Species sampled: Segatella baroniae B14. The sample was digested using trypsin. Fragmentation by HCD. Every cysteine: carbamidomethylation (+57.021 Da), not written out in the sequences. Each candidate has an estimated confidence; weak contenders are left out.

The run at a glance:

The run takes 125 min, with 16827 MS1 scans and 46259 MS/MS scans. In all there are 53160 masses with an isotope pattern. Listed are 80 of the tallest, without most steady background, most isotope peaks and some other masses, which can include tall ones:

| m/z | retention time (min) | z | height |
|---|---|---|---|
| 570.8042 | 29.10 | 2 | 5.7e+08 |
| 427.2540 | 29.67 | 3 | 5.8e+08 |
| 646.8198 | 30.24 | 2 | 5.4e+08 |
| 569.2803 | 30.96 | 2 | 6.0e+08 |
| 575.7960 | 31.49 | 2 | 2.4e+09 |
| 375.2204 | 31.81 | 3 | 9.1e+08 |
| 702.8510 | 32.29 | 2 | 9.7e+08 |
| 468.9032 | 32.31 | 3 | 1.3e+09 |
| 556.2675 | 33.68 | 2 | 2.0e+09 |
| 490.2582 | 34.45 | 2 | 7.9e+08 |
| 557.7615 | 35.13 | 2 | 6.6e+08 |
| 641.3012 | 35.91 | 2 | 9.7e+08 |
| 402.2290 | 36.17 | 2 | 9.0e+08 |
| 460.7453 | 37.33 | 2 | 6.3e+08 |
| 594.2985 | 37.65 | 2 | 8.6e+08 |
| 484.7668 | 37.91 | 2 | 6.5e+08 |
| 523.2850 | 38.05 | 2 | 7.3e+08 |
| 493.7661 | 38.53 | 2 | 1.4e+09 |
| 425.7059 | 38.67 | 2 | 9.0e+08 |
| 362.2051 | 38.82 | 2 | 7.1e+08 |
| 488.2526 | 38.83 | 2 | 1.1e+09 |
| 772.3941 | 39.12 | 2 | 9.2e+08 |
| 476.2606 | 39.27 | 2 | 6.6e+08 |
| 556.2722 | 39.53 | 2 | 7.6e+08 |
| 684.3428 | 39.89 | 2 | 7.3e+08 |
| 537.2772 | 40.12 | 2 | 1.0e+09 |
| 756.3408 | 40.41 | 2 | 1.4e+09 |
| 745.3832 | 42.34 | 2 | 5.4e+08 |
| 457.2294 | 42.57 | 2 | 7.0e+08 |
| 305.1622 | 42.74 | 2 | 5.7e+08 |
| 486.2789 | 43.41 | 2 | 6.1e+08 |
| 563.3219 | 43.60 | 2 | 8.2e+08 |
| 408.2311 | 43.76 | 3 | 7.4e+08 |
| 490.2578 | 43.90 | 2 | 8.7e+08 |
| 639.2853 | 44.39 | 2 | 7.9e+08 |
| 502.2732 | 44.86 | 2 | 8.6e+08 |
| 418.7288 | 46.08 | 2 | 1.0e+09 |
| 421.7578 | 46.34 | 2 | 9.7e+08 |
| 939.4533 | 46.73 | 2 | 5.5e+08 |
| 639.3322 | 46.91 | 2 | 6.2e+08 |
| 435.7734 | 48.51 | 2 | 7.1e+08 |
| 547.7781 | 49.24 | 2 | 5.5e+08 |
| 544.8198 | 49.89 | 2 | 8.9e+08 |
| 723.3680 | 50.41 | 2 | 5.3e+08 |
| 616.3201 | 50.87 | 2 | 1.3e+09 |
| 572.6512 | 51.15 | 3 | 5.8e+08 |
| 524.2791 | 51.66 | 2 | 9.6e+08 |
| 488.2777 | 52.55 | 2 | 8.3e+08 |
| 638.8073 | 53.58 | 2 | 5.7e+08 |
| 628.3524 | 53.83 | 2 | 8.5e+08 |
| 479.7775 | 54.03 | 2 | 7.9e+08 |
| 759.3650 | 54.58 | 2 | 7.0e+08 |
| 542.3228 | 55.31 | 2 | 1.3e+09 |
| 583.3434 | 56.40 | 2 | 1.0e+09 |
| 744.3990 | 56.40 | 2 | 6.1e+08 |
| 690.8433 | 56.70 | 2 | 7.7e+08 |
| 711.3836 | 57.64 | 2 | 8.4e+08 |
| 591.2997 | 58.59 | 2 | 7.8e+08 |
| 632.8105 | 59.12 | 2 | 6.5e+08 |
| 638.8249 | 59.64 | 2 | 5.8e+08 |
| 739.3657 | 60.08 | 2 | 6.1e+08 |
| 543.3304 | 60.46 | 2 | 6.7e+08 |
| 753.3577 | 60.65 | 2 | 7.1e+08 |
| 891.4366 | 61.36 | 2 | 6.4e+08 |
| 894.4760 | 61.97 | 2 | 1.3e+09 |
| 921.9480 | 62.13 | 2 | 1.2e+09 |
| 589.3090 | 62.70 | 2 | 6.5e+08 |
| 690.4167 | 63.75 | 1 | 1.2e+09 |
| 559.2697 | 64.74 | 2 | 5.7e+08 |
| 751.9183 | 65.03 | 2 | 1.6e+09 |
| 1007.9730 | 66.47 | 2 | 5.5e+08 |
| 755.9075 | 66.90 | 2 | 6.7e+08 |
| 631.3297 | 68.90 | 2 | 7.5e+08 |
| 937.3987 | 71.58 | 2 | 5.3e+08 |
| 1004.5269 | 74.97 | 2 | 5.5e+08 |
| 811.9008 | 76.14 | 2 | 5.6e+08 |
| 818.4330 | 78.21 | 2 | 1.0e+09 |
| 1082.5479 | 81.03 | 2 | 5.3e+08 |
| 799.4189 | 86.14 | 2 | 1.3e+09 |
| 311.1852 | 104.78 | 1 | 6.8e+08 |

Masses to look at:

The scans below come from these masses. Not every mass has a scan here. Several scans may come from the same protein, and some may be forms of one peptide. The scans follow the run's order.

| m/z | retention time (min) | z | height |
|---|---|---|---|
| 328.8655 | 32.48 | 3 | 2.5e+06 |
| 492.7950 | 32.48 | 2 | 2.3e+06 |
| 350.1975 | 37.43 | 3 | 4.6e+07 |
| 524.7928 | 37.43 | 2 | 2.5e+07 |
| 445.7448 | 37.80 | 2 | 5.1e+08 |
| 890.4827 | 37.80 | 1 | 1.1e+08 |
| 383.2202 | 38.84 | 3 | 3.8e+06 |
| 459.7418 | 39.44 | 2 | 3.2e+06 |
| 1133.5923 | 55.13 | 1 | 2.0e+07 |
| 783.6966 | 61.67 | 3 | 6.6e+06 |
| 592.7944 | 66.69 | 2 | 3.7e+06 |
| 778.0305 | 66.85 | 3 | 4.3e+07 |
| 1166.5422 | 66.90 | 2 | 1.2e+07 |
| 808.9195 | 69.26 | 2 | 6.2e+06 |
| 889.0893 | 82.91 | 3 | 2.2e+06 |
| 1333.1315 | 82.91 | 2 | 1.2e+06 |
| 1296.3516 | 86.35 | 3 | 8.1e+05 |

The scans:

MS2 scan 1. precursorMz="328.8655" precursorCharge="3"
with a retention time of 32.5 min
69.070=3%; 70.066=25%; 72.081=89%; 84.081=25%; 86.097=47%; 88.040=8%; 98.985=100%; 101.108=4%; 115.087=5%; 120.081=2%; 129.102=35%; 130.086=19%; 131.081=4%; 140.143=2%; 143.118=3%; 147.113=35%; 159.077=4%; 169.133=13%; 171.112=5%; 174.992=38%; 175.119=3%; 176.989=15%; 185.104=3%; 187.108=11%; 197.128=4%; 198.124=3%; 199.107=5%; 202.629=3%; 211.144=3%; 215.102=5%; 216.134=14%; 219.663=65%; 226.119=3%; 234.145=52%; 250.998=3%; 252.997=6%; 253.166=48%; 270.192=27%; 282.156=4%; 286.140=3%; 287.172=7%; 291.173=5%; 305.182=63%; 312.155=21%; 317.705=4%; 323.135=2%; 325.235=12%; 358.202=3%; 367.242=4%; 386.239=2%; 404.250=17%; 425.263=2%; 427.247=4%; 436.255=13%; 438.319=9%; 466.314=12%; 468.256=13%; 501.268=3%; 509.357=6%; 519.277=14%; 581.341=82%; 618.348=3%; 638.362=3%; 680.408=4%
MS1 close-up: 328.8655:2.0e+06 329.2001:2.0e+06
Assignments: 147.11 -> y(1); 234.15 -> y(2); 305.18 -> y(3); 404.25 -> y(4); 202.63 -> y(4) 2+; 519.28 -> y(5); 618.35 -> y(6); 358.20 -> y(7) 2+; 436.26 -> y(8) 2+; 270.19 -> b(2); 367.24 -> b(3); 466.31 -> b(4); 581.34 -> b(5); 291.17 -> b(5) 2+; 680.41 -> b(6); 129.10 -> y(1)-H2O; 130.09 -> y(1)-NH3; 216.13 -> y(2)-H2O; 287.17 -> y(3)-H2O; 386.24 -> y(4)-H2O; 501.27 -> y(5)-H2O; 427.25 -> y(8)-H2O 2+; 253.17 -> b(2)-NH3; 175.12 -> b(3)-H2O 2+; 438.32 -> a(4); 131.08 -> AS-CO internal; 143.12 -> VA-CO internal; 159.08 -> AS internal; 169.13 -> PV-CO internal; 171.11 -> VA internal; 187.11 -> VD-CO internal; 197.13 -> PV internal; 215.10 -> VD internal; 286.14 -> DVA internal; 312.16 -> PVD internal; 468.26 -> RPVD internal; 70.07 -> imm. P; 72.08 -> imm. V; 84.08 -> imm. K-NH3; 86.10 -> imm. L/I; 88.04 -> imm. D; 101.11 -> imm. K
First choice: IRPVDVASK [very strong]

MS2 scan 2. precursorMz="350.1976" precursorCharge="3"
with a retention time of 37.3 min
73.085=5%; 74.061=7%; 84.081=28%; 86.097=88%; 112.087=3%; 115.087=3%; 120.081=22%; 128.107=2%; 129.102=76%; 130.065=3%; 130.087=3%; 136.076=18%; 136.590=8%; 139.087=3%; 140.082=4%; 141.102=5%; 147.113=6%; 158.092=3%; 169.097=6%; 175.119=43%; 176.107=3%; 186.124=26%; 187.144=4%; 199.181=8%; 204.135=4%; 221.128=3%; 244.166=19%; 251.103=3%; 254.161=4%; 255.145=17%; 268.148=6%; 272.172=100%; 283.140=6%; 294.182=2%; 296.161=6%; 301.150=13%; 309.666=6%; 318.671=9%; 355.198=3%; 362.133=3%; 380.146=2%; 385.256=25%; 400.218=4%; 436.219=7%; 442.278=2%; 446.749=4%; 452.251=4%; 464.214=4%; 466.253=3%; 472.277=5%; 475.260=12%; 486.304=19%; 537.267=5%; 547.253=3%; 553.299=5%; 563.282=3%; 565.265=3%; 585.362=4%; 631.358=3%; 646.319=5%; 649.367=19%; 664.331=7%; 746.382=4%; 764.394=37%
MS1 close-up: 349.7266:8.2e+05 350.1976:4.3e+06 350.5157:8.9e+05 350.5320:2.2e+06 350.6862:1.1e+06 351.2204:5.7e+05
Assignments: 175.12 -> y(1); 272.17 -> y(2); 136.59 -> y(2) 2+; 385.26 -> y(3); 486.30 -> y(4); 649.37 -> y(5); 764.39 -> y(6); 446.75 -> y(7) 2+; 475.26 -> y(8) 2+; 400.22 -> b(4); 563.28 -> b(5); 664.33 -> b(6); 158.09 -> y(1)-NH3; 254.16 -> y(2)-H2O; 255.15 -> y(2)-NH3; 631.36 -> y(5)-H2O; 746.38 -> y(6)-H2O; 466.25 -> y(8)-H2O 2+; 139.09 -> b(2)-H2O; 646.32 -> b(6)-H2O; 129.10 -> a(2); 186.12 -> GK internal; 301.15 -> GKD internal; 362.13 -> DYT-H2O internal; 380.15 -> DYT internal; 464.21 -> GKDY internal; 74.06 -> imm. T; 84.08 -> imm. K-NH3; 86.10 -> imm. L/I; 112.09 -> imm. R-NH3; 136.08 -> imm. Y
First choice: VGKDYTLPR [very strong]

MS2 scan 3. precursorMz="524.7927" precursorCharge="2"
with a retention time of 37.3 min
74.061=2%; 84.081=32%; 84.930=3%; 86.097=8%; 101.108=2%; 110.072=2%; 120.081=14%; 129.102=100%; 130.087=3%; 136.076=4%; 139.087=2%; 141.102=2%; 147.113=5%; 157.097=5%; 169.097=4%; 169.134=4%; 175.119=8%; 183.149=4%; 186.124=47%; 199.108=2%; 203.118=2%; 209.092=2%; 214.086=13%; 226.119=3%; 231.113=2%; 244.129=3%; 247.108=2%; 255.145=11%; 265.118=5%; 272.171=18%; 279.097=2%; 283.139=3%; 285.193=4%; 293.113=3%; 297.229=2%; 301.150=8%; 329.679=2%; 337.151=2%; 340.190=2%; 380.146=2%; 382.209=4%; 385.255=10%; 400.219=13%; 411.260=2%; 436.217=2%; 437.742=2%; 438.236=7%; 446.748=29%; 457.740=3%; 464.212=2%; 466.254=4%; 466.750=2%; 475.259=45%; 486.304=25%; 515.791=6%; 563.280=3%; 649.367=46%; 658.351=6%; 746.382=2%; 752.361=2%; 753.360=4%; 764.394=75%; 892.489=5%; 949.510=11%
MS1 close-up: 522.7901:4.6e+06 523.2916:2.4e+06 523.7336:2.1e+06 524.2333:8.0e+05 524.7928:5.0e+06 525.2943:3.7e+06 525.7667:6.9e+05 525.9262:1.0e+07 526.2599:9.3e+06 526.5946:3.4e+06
Same neutral mass as scan 2, at another charge and at about the same time. The peaks in common include that scan's y(1), y(2), y(3), y(4), y(5), y(6), y(7) 2+ and y(8) 2+.
Assignments: 175.12 -> y(1); 272.17 -> y(2); 385.26 -> y(3); 486.30 -> y(4); 649.37 -> y(5); 764.39 -> y(6); 892.49 -> y(7); 446.75 -> y(7) 2+; 949.51 -> y(8); 475.26 -> y(8) 2+; 157.10 -> b(2); 285.19 -> b(3); 400.22 -> b(4); 563.28 -> b(5); 437.74 -> b(8) 2+; 255.15 -> y(2)-NH3; 746.38 -> y(6)-H2O; 438.24 -> y(7)-NH3 2+; 466.25 -> y(8)-H2O 2+; 466.75 -> y(8)-NH3 2+; 139.09 -> b(2)-H2O; 382.21 -> b(4)-H2O; 129.10 -> a(2); 515.79 -> p-H2O 2+; 186.12 -> GK internal; 244.13 -> KD internal; 247.11 -> YT-H2O internal; 265.12 -> YT internal; 279.10 -> DY internal; 301.15 -> GKD internal; 380.15 -> DYT internal; 464.21 -> GKDY internal; 74.06 -> imm. T; 84.08 -> imm. K-NH3; 86.10 -> imm. L/I; 101.11 -> imm. K; 136.08 -> imm. Y
First choice: VGKDYTLPR [very strong]

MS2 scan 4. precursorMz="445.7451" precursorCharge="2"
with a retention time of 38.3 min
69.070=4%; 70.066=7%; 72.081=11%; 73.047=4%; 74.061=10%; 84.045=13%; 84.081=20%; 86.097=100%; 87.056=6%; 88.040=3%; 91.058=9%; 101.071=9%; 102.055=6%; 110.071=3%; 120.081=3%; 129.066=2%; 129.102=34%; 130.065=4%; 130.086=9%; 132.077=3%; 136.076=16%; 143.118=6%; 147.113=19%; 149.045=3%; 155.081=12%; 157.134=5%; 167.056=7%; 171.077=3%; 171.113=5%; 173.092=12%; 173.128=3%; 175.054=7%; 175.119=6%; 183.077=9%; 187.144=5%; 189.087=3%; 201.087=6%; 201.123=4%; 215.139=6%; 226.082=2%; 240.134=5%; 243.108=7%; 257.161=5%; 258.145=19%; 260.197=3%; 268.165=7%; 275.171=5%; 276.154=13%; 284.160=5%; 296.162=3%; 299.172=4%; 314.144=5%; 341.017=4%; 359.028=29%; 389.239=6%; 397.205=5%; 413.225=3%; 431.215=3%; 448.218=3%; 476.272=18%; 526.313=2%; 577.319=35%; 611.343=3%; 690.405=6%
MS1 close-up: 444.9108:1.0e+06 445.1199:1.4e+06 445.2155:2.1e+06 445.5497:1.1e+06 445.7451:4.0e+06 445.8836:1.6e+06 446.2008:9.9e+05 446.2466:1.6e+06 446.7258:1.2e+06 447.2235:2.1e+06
Assignments: 147.11 -> y(1); 276.15 -> y(2); 389.24 -> y(3); 476.27 -> y(4); 577.32 -> y(5); 690.41 -> y(6); 201.09 -> b(2); 129.10 -> y(1)-H2O; 130.09 -> y(1)-NH3; 258.15 -> y(2)-H2O; 183.08 -> b(2)-H2O; 296.16 -> b(3)-H2O; 397.21 -> b(4)-H2O; 102.06 -> a(1); 173.09 -> a(2); 171.08 -> TS-H2O internal; 173.13 -> SI-CO internal; 187.14 -> IT-CO internal; 189.09 -> TS internal; 201.12 -> SI internal; 215.14 -> IT internal; 431.22 -> TSIE internal; 74.06 -> imm. T; 84.05 -> imm. E-H2O; 84.08 -> imm. K-NH3; 86.10 -> imm. L/I
First choice: EAITSIEK [very strong]

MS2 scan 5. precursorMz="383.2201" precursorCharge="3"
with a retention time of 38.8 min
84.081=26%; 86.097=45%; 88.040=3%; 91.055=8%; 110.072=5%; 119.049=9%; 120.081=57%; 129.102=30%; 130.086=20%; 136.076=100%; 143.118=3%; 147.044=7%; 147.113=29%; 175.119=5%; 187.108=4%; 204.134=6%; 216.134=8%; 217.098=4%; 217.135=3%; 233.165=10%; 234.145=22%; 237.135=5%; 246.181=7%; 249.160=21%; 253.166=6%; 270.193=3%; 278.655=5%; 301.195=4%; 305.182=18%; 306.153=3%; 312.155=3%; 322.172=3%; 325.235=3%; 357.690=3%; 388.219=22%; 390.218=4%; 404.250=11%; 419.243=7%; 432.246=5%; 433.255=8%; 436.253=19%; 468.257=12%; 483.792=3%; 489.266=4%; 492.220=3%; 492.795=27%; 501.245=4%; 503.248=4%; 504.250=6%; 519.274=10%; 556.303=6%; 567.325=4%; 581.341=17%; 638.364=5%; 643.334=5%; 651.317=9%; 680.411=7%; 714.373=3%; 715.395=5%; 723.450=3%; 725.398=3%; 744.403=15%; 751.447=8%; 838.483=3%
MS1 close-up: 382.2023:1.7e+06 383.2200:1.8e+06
Against scan 1, the neutral mass is about 163.06 Da heavier. Shared peaks include scan 1's y(1), y(2), y(3), y(4), y(5) and y(8) 2+. Shifted by that mass: scan 1's b(2) to 433.26 (b(3) here), b(5) to 744.40 (b(6) here).
Assignments: 147.11 -> y(1); 234.15 -> y(2); 305.18 -> y(3); 404.25 -> y(4); 519.27 -> y(5); 715.40 -> y(7); 436.25 -> y(8) 2+; 492.80 -> y(9) 2+; 433.26 -> b(3); 217.14 -> b(3) 2+; 744.40 -> b(6); 129.10 -> y(1)-H2O; 130.09 -> y(1)-NH3; 216.13 -> y(2)-H2O; 483.79 -> y(9)-H2O 2+; 249.16 -> a(2); 270.19 -> IR internal; 312.16 -> PVD internal; 468.26 -> RPVD internal; 84.08 -> imm. K-NH3; 86.10 -> imm. L/I; 88.04 -> imm. D; 136.08 -> imm. Y
First choice: YIRPVDVASK [very strong]

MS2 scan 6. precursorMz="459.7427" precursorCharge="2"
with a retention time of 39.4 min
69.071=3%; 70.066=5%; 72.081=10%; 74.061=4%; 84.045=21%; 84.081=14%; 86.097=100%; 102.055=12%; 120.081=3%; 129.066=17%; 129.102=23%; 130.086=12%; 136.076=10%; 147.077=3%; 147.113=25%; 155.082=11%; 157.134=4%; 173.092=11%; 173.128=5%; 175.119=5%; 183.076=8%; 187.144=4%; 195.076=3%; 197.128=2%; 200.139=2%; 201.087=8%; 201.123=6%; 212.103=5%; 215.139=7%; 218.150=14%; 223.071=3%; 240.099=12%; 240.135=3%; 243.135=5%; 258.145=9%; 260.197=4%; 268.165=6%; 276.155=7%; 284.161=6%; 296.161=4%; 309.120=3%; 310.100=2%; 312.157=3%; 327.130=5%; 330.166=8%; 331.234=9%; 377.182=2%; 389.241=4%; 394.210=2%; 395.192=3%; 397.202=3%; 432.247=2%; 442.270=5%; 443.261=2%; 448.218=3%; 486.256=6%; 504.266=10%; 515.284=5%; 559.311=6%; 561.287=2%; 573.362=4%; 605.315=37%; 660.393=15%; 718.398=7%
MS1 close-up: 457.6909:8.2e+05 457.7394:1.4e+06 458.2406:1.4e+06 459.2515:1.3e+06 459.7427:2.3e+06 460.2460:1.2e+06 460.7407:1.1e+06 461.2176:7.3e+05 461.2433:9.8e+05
Relative to scan 4, the neutral mass is about 28.00 Da heavier. The peaks in common include scan 4's b(2), y(1), y(2) and y(3). Moved by the same mass: that scan's y(4) to 504.27, y(5) to 605.32, y(6) to 718.40.
Assignments: 147.11 -> y(1); 276.16 -> y(2); 389.24 -> y(3); 504.27 -> y(4); 605.32 -> y(5); 718.40 -> y(6); 201.09 -> b(2); 129.10 -> y(1)-H2O; 130.09 -> y(1)-NH3; 258.15 -> y(2)-H2O; 486.26 -> y(4)-H2O; 183.08 -> b(2)-H2O; 296.16 -> b(3)-H2O; 102.06 -> a(1); 173.09 -> a(2); 187.14 -> IT-CO internal; 197.13 -> IT-H2O internal; 215.14 -> IT internal; 243.14 -> IE internal; 312.16 -> ITS[+27.9949]-H2O internal; 330.17 -> ITS[+27.9949] internal; 74.06 -> imm. T; 84.05 -> imm. E-H2O; 84.08 -> imm. K-NH3; 86.10 -> imm. L/I
First choice: EAITS[+27.9949]IEK [strong]

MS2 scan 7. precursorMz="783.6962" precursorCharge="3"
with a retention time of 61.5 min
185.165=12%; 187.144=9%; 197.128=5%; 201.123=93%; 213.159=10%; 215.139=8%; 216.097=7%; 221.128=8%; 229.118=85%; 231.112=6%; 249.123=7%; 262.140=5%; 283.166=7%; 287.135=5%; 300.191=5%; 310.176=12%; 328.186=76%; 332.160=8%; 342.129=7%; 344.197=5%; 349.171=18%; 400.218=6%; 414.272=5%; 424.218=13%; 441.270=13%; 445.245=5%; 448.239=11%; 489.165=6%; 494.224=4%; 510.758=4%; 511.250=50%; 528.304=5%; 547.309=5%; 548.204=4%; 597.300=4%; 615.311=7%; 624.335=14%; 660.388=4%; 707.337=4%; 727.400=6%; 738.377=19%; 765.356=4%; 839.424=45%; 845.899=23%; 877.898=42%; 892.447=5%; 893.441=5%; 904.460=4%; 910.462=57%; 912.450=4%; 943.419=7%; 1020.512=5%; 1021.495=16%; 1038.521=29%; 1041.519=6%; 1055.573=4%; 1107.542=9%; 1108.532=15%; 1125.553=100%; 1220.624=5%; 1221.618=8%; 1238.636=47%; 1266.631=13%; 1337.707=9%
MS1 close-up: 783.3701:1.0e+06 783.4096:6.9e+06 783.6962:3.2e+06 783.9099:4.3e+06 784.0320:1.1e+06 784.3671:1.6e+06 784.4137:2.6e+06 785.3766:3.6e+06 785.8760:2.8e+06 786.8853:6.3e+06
Assignments: 262.14 -> y(2); 349.17 -> y(3); 448.24 -> y(4); 547.31 -> y(5); 660.39 -> y(6); 904.46 -> y(8); 1041.52 -> y(9); 1266.63 -> y(11); 707.34 -> y(12) 2+; 877.90 -> y(15) 2+; 943.42 -> y(16) 2+; 215.14 -> b(2); 845.90 -> y(15)-CH4SO 2+; 197.13 -> b(2)-H2O; 344.20 -> b(3)-H2O; 445.25 -> b(4)-H2O; 187.14 -> a(2)
First choice: ITFTMPEDM[+15.9949]PQHEDIVVSDK isolated at M+1 [strong]

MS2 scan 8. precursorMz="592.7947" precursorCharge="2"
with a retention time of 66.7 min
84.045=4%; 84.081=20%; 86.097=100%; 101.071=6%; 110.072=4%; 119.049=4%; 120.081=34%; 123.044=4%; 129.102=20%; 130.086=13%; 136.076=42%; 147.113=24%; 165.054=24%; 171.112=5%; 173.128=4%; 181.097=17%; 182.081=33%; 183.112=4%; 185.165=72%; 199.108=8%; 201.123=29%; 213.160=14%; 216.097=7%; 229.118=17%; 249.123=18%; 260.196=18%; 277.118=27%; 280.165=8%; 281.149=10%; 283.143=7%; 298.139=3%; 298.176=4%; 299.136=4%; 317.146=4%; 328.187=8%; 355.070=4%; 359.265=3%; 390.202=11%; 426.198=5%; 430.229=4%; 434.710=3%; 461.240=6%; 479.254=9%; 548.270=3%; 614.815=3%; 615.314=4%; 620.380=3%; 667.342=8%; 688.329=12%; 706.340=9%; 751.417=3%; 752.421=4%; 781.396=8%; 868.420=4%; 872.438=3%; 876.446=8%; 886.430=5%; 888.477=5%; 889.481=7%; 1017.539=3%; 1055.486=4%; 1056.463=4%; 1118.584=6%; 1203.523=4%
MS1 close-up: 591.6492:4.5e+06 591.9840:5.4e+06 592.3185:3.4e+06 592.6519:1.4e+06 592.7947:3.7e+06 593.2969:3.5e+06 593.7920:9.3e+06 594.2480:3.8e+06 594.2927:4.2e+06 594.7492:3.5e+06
Assignments: 182.08 -> y(1); 281.15 -> y(2); 479.25 -> y(4); 277.12 -> b(2); 390.20 -> b(3); 461.24 -> b(4); 548.27 -> b(5); 706.34 -> b(7); 688.33 -> b(7)-H2O; 886.43 -> b(9)-H2O; 249.12 -> a(2); 171.11 -> TP-CO internal; 173.13 -> TV-CO internal; 181.10 -> TP-H2O internal; 183.11 -> TV-H2O internal; 199.11 -> TP internal; 201.12 -> TV internal; 216.10 -> ASG internal; 280.17 -> PTV-H2O internal; 298.18 -> PTV internal; 317.15 -> ASGT internal; 84.05 -> imm. E-H2O; 86.10 -> imm. L/I; 120.08 -> imm. F; 136.08 -> imm. Y
First choice: FELASGTPTVY [very strong]

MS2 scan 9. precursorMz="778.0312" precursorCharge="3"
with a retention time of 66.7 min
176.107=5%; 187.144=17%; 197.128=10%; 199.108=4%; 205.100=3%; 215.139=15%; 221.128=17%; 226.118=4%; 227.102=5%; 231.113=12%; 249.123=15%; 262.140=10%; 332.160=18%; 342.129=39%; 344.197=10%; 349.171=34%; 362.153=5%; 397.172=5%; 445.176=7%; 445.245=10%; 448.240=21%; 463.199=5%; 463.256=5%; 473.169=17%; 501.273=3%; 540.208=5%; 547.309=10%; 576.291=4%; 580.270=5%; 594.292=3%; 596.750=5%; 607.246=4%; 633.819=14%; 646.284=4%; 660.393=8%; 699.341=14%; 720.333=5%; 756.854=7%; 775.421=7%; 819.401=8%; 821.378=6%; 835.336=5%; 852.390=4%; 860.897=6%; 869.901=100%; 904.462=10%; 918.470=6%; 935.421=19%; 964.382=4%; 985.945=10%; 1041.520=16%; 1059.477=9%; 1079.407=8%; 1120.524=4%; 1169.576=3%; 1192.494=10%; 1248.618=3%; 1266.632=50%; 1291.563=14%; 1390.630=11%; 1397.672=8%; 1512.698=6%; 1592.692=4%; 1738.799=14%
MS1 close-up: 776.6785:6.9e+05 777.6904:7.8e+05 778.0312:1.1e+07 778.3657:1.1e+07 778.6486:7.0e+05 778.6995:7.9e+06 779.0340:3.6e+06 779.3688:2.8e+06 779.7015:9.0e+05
Assignments: 262.14 -> y(2); 349.17 -> y(3); 448.24 -> y(4); 547.31 -> y(5); 660.39 -> y(6); 775.42 -> y(7); 904.46 -> y(8); 1041.52 -> y(9); 1169.58 -> y(10); 1266.63 -> y(11); 633.82 -> y(11) 2+; 1397.67 -> y(12); 699.34 -> y(12) 2+; 1512.70 -> y(13); 756.85 -> y(13) 2+; 821.38 -> y(14) 2+; 1738.80 -> y(15); 869.90 -> y(15) 2+; 985.95 -> y(17) 2+; 1059.48 -> y(18) 2+; 215.14 -> b(2); 463.26 -> b(4); 594.29 -> b(5); 935.42 -> b(8); 1291.56 -> b(11); 1248.62 -> y(11)-H2O; 860.90 -> y(15)-H2O 2+; 197.13 -> b(2)-H2O; 344.20 -> b(3)-H2O; 445.25 -> b(4)-H2O; 576.29 -> b(5)-H2O; 187.14 -> a(2); 199.11 -> PE-CO internal; 221.13 -> TF-CO internal; 226.12 -> PQ internal; 227.10 -> PE internal; 231.11 -> TF-H2O internal; 249.12 -> TF internal; 342.13 -> PED internal; 473.17 -> MPED internal; 607.25 -> PQHED internal; 720.33 -> PQHEDI internal
First choice: ITFTMPEDMPQHEDIVVSDK [very strong]

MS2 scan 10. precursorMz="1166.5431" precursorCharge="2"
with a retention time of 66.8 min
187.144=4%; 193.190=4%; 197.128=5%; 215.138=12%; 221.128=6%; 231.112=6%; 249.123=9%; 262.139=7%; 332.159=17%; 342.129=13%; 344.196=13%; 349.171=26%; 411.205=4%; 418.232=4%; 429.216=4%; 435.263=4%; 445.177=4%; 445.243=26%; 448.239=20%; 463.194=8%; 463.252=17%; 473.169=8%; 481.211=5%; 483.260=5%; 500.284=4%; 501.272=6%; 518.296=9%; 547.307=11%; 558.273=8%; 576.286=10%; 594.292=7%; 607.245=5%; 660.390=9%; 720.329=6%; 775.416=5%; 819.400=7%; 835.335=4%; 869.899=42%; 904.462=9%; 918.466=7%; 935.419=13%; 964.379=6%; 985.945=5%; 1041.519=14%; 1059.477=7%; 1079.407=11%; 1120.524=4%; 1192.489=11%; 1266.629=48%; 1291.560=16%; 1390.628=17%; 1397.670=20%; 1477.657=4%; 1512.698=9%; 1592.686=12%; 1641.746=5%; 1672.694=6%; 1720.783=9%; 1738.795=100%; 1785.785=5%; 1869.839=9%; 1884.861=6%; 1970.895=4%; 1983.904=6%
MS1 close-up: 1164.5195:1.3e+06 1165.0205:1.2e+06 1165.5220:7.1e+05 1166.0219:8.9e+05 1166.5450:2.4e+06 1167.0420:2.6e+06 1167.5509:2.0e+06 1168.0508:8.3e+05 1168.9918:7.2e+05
Same neutral mass as scan 9, at another charge and at about the same time. Recurring here: that scan's y(9), y(11), y(12), y(13), y(15), y(15) 2+, y(17) 2+ and y(18) 2+.
Assignments: 262.14 -> y(2); 349.17 -> y(3); 448.24 -> y(4); 547.31 -> y(5); 660.39 -> y(6); 775.42 -> y(7); 904.46 -> y(8); 1041.52 -> y(9); 1266.63 -> y(11); 1397.67 -> y(12); 1512.70 -> y(13); 1641.75 -> y(14); 1738.80 -> y(15); 869.90 -> y(15) 2+; 1869.84 -> y(16); 1970.90 -> y(17); 985.95 -> y(17) 2+; 1059.48 -> y(18) 2+; 215.14 -> b(2); 463.25 -> b(4); 594.29 -> b(5); 935.42 -> b(8); 1291.56 -> b(11); 1672.69 -> b(14); 1785.79 -> b(15); 1884.86 -> b(16); 1983.90 -> b(17); 1720.78 -> y(15)-H2O; 197.13 -> b(2)-H2O; 344.20 -> b(3)-H2O; 445.24 -> b(4)-H2O; 576.29 -> b(5)-H2O; 187.14 -> a(2); 435.26 -> a(4); 221.13 -> TF-CO internal; 231.11 -> TF-H2O internal; 249.12 -> TF internal; 342.13 -> PED internal; 473.17 -> MPED internal; 481.21 -> TFTM internal; 607.25 -> PQHED internal; 720.33 -> PQHEDI internal
First choice: ITFTMPEDMPQHEDIVVSDK [very strong]

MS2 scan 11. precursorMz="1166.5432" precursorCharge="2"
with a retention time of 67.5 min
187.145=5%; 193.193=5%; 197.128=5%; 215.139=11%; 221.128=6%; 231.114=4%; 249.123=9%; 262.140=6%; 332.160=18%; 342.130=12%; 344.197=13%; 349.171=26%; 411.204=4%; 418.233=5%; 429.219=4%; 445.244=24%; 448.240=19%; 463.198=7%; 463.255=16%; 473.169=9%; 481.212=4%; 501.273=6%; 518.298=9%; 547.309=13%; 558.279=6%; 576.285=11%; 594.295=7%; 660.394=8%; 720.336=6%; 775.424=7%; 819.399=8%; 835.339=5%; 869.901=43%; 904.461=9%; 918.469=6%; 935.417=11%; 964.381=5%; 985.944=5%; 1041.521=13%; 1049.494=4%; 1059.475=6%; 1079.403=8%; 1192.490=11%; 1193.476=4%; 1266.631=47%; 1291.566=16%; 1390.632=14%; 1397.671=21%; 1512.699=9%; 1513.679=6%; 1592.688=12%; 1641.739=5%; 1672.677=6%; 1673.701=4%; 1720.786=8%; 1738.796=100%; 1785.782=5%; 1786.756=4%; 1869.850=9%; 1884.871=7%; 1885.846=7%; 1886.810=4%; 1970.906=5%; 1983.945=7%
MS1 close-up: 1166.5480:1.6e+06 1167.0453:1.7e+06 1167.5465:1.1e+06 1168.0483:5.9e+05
The same neutral mass as scan 9, at another charge. The peaks in common include that scan's y(9), y(11), y(12), y(13), y(15), y(15) 2+, y(17) 2+ and y(18) 2+.
Assignments: 262.14 -> y(2); 349.17 -> y(3); 448.24 -> y(4); 547.31 -> y(5); 660.39 -> y(6); 775.42 -> y(7); 904.46 -> y(8); 1041.52 -> y(9); 1266.63 -> y(11); 1397.67 -> y(12); 1512.70 -> y(13); 1641.74 -> y(14); 1738.80 -> y(15); 869.90 -> y(15) 2+; 1869.85 -> y(16); 985.94 -> y(17) 2+; 1059.48 -> y(18) 2+; 215.14 -> b(2); 463.26 -> b(4); 594.30 -> b(5); 935.42 -> b(8); 1291.57 -> b(11); 1785.78 -> b(15); 1720.79 -> y(15)-H2O; 197.13 -> b(2)-H2O; 344.20 -> b(3)-H2O; 445.24 -> b(4)-H2O; 576.29 -> b(5)-H2O; 187.15 -> a(2); 221.13 -> TF-CO internal; 231.11 -> TF-H2O internal; 249.12 -> TF internal; 342.13 -> PED internal; 473.17 -> MPED internal; 481.21 -> TFTM internal
First choice: ITFTMPEDMPQHEDIVVSDK [very strong]

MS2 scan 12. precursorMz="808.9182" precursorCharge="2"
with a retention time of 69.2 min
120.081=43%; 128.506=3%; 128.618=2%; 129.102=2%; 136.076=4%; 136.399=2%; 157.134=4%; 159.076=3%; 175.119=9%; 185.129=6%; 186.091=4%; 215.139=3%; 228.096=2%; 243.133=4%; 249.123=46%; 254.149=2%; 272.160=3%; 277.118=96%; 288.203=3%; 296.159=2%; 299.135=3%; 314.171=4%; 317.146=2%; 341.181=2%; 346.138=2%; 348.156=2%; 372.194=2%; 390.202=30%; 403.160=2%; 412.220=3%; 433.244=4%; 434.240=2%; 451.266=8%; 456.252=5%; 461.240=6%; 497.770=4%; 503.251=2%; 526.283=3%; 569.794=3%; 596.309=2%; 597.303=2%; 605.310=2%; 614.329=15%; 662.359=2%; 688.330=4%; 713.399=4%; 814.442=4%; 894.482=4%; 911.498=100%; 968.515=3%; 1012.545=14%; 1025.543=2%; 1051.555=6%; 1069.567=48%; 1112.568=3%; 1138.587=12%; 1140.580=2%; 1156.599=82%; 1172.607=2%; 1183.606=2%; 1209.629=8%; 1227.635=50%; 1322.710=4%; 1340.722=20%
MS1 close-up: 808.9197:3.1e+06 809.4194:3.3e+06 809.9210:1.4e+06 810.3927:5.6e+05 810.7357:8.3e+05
Relative to scan 8, the neutral mass is about 432.25 Da heavier. The peaks in common include scan 8's b(2), b(3) and b(4). Shifted by that mass: scan 8's y(1) to 614.33 (y(4) here), y(2) to 713.40 (y(5) here), y(4) to 911.50 (y(7) here).
Assignments: 175.12 -> y(1); 288.20 -> y(2); 451.27 -> y(3); 614.33 -> y(4); 713.40 -> y(5); 814.44 -> y(6); 911.50 -> y(7); 456.25 -> y(7) 2+; 1012.55 -> y(8); 1069.57 -> y(9); 1156.60 -> y(10); 1227.64 -> y(11); 1340.72 -> y(12); 277.12 -> b(2); 390.20 -> b(3); 461.24 -> b(4); 434.24 -> y(3)-NH3; 597.30 -> y(4)-NH3; 497.77 -> y(8)-H2O 2+; 1051.56 -> y(9)-H2O; 526.28 -> y(9)-H2O 2+; 1138.59 -> y(10)-H2O; 569.79 -> y(10)-H2O 2+; 1209.63 -> y(11)-H2O; 1322.71 -> y(12)-H2O; 372.19 -> b(3)-H2O; 688.33 -> b(7)-H2O; 249.12 -> a(2); 433.24 -> a(4); 157.13 -> LA-CO internal; 159.08 -> AS internal; 185.13 -> LA internal; 215.14 -> EL-CO internal; 243.13 -> EL internal; 254.15 -> LAS-H2O internal; 272.16 -> LAS internal; 296.16 -> ELA-H2O internal; 314.17 -> ELA internal; 317.15 -> ASGT internal; 120.08 -> imm. F; 136.08 -> imm. Y
First choice: FELASGTPTVYYIR [very strong]

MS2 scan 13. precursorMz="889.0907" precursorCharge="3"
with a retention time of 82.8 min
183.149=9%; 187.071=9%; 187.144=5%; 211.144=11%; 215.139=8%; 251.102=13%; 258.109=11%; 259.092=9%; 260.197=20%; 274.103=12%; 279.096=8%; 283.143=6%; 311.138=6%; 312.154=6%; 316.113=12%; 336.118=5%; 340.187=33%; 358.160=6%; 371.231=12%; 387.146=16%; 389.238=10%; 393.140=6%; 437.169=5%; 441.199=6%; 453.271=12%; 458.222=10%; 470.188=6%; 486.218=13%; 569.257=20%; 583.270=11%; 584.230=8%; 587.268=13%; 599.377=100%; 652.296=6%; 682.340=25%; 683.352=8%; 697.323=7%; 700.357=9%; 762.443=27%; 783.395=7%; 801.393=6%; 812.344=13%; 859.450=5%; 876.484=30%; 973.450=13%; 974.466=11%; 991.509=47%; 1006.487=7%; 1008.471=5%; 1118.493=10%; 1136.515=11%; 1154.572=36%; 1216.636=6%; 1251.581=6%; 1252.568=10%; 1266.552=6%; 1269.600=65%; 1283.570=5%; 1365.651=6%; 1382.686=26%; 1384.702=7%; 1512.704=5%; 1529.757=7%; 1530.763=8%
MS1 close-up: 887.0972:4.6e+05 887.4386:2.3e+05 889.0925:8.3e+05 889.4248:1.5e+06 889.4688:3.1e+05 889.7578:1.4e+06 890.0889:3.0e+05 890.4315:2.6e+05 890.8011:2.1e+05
Assignments: 260.20 -> y(2); 389.24 -> y(3); 599.38 -> y(5); 762.44 -> y(6); 876.48 -> y(7); 991.51 -> y(8); 1154.57 -> y(9); 1269.60 -> y(10); 1382.69 -> y(11); 1529.76 -> y(12); 258.11 -> b(3); 387.15 -> b(4); 486.22 -> b(5); 587.27 -> b(6); 700.36 -> b(7); 801.39 -> b(8); 973.45 -> b(10); 1136.52 -> b(11); 1283.57 -> b(12); 371.23 -> y(3)-H2O; 859.45 -> y(7)-NH3; 1251.58 -> y(10)-H2O; 1252.57 -> y(10)-NH3; 1365.65 -> y(11)-NH3; 569.26 -> b(6)-H2O; 682.34 -> b(7)-H2O; 783.40 -> b(8)-H2O; 1118.49 -> b(11)-H2O; 458.22 -> a(5); 183.15 -> PL-CO internal; 187.07 -> GE internal; 187.14 -> TI-CO internal; 211.14 -> PL internal; 215.14 -> TI internal; 251.10 -> DY-CO internal; 259.09 -> EE internal; 274.10 -> TGD internal; 279.10 -> DY internal; 283.14 -> YF-CO internal; 311.14 -> YF internal; 316.11 -> GEE internal; 336.12 -> GDY internal; 340.19 -> PLE internal; 358.16 -> EEV internal; 393.14 -> YDN internal; 437.17 -> TGDY internal; 453.27 -> PLEI internal; 1530.76 -> y(12) isotope
First choice: AGEEVTITGDYFLDYDNYPLEIK [very strong]

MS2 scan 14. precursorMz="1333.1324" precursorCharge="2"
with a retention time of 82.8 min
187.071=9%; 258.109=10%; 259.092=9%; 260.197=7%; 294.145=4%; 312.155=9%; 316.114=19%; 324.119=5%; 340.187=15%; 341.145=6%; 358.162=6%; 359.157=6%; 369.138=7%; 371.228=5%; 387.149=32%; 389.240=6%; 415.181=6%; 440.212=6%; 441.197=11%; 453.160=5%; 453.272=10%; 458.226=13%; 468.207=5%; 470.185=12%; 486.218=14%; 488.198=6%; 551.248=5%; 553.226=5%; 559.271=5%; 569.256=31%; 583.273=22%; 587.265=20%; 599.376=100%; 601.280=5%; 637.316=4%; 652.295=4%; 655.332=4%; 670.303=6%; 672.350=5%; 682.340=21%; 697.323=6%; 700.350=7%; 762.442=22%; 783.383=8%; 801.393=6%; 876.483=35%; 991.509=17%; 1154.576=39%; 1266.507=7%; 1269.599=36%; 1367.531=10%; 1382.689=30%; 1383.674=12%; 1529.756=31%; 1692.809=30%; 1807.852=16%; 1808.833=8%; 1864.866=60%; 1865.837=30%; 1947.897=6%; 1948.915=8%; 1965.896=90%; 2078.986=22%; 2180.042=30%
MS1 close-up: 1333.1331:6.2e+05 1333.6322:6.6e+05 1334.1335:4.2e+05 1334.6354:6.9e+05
Same neutral mass as scan 13, in a different charge state and at about the same time. Shared peaks include that scan's y(5), y(6), y(7), y(8), y(9), y(10), y(11) and y(12).
Assignments: 260.20 -> y(2); 389.24 -> y(3); 599.38 -> y(5); 762.44 -> y(6); 876.48 -> y(7); 991.51 -> y(8); 1154.58 -> y(9); 1269.60 -> y(10); 1382.69 -> y(11); 1529.76 -> y(12); 1692.81 -> y(13); 1807.85 -> y(14); 1864.87 -> y(15); 1965.90 -> y(16); 2078.99 -> y(17); 2180.04 -> y(18); 258.11 -> b(3); 387.15 -> b(4); 486.22 -> b(5); 587.27 -> b(6); 700.35 -> b(7); 801.39 -> b(8); 371.23 -> y(3)-H2O; 1947.90 -> y(16)-H2O; 369.14 -> b(4)-H2O; 468.21 -> b(5)-H2O; 569.26 -> b(6)-H2O; 682.34 -> b(7)-H2O; 783.38 -> b(8)-H2O; 359.16 -> a(4); 458.23 -> a(5); 559.27 -> a(6); 187.07 -> GE internal; 259.09 -> EE internal; 316.11 -> GEE internal; 340.19 -> PLE internal; 358.16 -> EEV internal; 415.18 -> GEEV internal; 453.27 -> PLEI internal; 1948.92 -> y(16)-H2O isotope
First choice: AGEEVTITGDYFLDYDNYPLEIK [very strong]

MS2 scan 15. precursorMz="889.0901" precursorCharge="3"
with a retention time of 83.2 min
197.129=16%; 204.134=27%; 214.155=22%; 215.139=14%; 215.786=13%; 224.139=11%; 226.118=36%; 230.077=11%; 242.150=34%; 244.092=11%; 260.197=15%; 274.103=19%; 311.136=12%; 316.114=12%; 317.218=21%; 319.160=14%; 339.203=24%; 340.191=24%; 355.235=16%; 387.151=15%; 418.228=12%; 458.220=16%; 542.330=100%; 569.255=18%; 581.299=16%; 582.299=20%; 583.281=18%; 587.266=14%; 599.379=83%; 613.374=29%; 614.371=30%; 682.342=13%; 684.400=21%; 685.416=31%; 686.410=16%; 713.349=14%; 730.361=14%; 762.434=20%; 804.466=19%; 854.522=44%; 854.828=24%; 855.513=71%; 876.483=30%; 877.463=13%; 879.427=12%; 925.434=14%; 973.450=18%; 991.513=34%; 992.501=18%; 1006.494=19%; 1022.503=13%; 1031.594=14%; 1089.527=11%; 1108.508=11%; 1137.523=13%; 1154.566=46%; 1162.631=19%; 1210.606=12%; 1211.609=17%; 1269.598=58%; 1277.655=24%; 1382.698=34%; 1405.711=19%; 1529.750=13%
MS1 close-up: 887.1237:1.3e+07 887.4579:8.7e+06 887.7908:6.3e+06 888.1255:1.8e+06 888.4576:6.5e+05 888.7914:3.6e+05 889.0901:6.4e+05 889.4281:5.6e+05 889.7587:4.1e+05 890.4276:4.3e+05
Same neutral mass as scan 14, in a different charge state and at about the same time. The peaks in common include that scan's y(5), y(6), y(7), y(8), y(9), y(10), y(11) and y(12).
Assignments: 260.20 -> y(2); 599.38 -> y(5); 762.43 -> y(6); 876.48 -> y(7); 991.51 -> y(8); 1154.57 -> y(9); 1269.60 -> y(10); 1382.70 -> y(11); 1529.75 -> y(12); 387.15 -> b(4); 587.27 -> b(6); 973.45 -> b(10); 569.26 -> b(6)-H2O; 682.34 -> b(7)-H2O; 274.10 -> TGD internal; 316.11 -> GEE internal
First choice: AGEEVTITGDYFLDYDNYPLEIK [very strong]

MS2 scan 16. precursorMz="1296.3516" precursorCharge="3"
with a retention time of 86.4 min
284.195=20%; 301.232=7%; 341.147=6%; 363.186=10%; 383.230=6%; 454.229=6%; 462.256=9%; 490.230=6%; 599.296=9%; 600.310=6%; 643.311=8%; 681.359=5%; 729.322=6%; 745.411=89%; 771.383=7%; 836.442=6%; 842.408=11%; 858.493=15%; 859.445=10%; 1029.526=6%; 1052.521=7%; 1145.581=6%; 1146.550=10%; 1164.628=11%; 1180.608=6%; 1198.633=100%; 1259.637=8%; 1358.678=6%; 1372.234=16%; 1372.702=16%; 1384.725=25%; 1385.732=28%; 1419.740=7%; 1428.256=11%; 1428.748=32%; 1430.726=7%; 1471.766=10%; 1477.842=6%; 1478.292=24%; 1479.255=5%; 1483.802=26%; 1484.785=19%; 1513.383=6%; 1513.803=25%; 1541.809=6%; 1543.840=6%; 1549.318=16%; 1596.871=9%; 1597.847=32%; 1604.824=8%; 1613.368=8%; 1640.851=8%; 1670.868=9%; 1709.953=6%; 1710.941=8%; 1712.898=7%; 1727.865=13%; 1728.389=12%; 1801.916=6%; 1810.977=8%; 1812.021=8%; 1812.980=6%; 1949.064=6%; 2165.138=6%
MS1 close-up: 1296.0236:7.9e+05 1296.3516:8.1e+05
Assignments: 363.19 -> y(3); 462.26 -> y(4); 745.41 -> y(7); 858.49 -> y(8); 1198.63 -> y(11); 1384.73 -> y(13); 1483.80 -> y(14); 1596.87 -> y(15); 1709.95 -> y(16); 1428.75 -> y(26) 2+; 1478.29 -> y(27) 2+; 1513.80 -> y(28) 2+; 1549.32 -> y(29) 2+; 1613.37 -> y(30) 2+; 1670.87 -> y(31) 2+; 1727.87 -> y(32) 2+; 284.20 -> b(3); 859.45 -> b(8); 1029.53 -> b(10); 1358.68 -> b(13); 1180.61 -> y(11)-H2O; 1419.74 -> y(26)-H2O 2+; 1604.82 -> y(30)-NH3 2+; 643.31 -> b(6)-NH3; 842.41 -> b(8)-NH3; 341.15 -> PNE internal; 383.23 -> VSVP internal; 454.23 -> PNEI internal; 490.23 -> LFND internal; 1385.73 -> y(13) isotope
First choice: GILFNDQAAVLN[+0.9840]TSYITDHTLIVSVPNEIPSVVTDK isolated at M+2 [strong]

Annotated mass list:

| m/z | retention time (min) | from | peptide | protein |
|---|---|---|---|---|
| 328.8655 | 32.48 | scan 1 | IRPVDVASK | Putative lipoprotein (D8DY16) |
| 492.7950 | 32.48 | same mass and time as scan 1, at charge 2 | IRPVDVASK | Putative lipoprotein (D8DY16) |
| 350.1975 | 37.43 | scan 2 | VGKDYTLPR | Putative lipoprotein (D8DY16) |
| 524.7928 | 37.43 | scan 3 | VGKDYTLPR | Putative lipoprotein (D8DY16) |
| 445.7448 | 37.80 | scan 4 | EAITSIEK | Putative lipoprotein (D8DY16) |
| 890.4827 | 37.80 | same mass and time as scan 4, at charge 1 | EAITSIEK | Putative lipoprotein (D8DY16) |
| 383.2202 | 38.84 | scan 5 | YIRPVDVASK | Putative lipoprotein (D8DY16) |
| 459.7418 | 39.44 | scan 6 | EAITS[+27.9949]IEK | Putative lipoprotein (D8DY16) |
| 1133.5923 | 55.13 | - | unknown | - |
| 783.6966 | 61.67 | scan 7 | ITFTMPEDM[+15.9949]PQHEDIVVSDK isolated at M+1 | Putative lipoprotein (D8DY16) |
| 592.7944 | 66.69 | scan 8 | FELASGTPTVY | Putative lipoprotein (D8DY16) |
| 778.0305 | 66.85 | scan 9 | ITFTMPEDMPQHEDIVVSDK | Putative lipoprotein (D8DY16) |
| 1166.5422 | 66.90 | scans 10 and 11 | ITFTMPEDMPQHEDIVVSDK | Putative lipoprotein (D8DY16) |
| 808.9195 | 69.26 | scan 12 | FELASGTPTVYYIR | Putative lipoprotein (D8DY16) |
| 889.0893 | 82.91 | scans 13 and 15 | AGEEVTITGDYFLDYDNYPLEIK | Putative lipoprotein (D8DY16) |
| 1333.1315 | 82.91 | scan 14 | AGEEVTITGDYFLDYDNYPLEIK | Putative lipoprotein (D8DY16) |
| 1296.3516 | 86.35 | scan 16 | GILFNDQAAVLN[+0.9840]TSYITDHTLIVSVPNEIPSVVTDK isolated at M+2 | Putative lipoprotein (D8DY16) |

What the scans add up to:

- Scans 1, 2, 3, 4, 5, 6, 7, 8, 9, 10, 11, 12, 13, 14, 15 and 16: 9 peptides of Putative lipoprotein (PBR_0365, D8DY16, Segatella baroniae). These scans cover residues 31-51, 76-111, 145-184 and 187-206 of its 460 residues.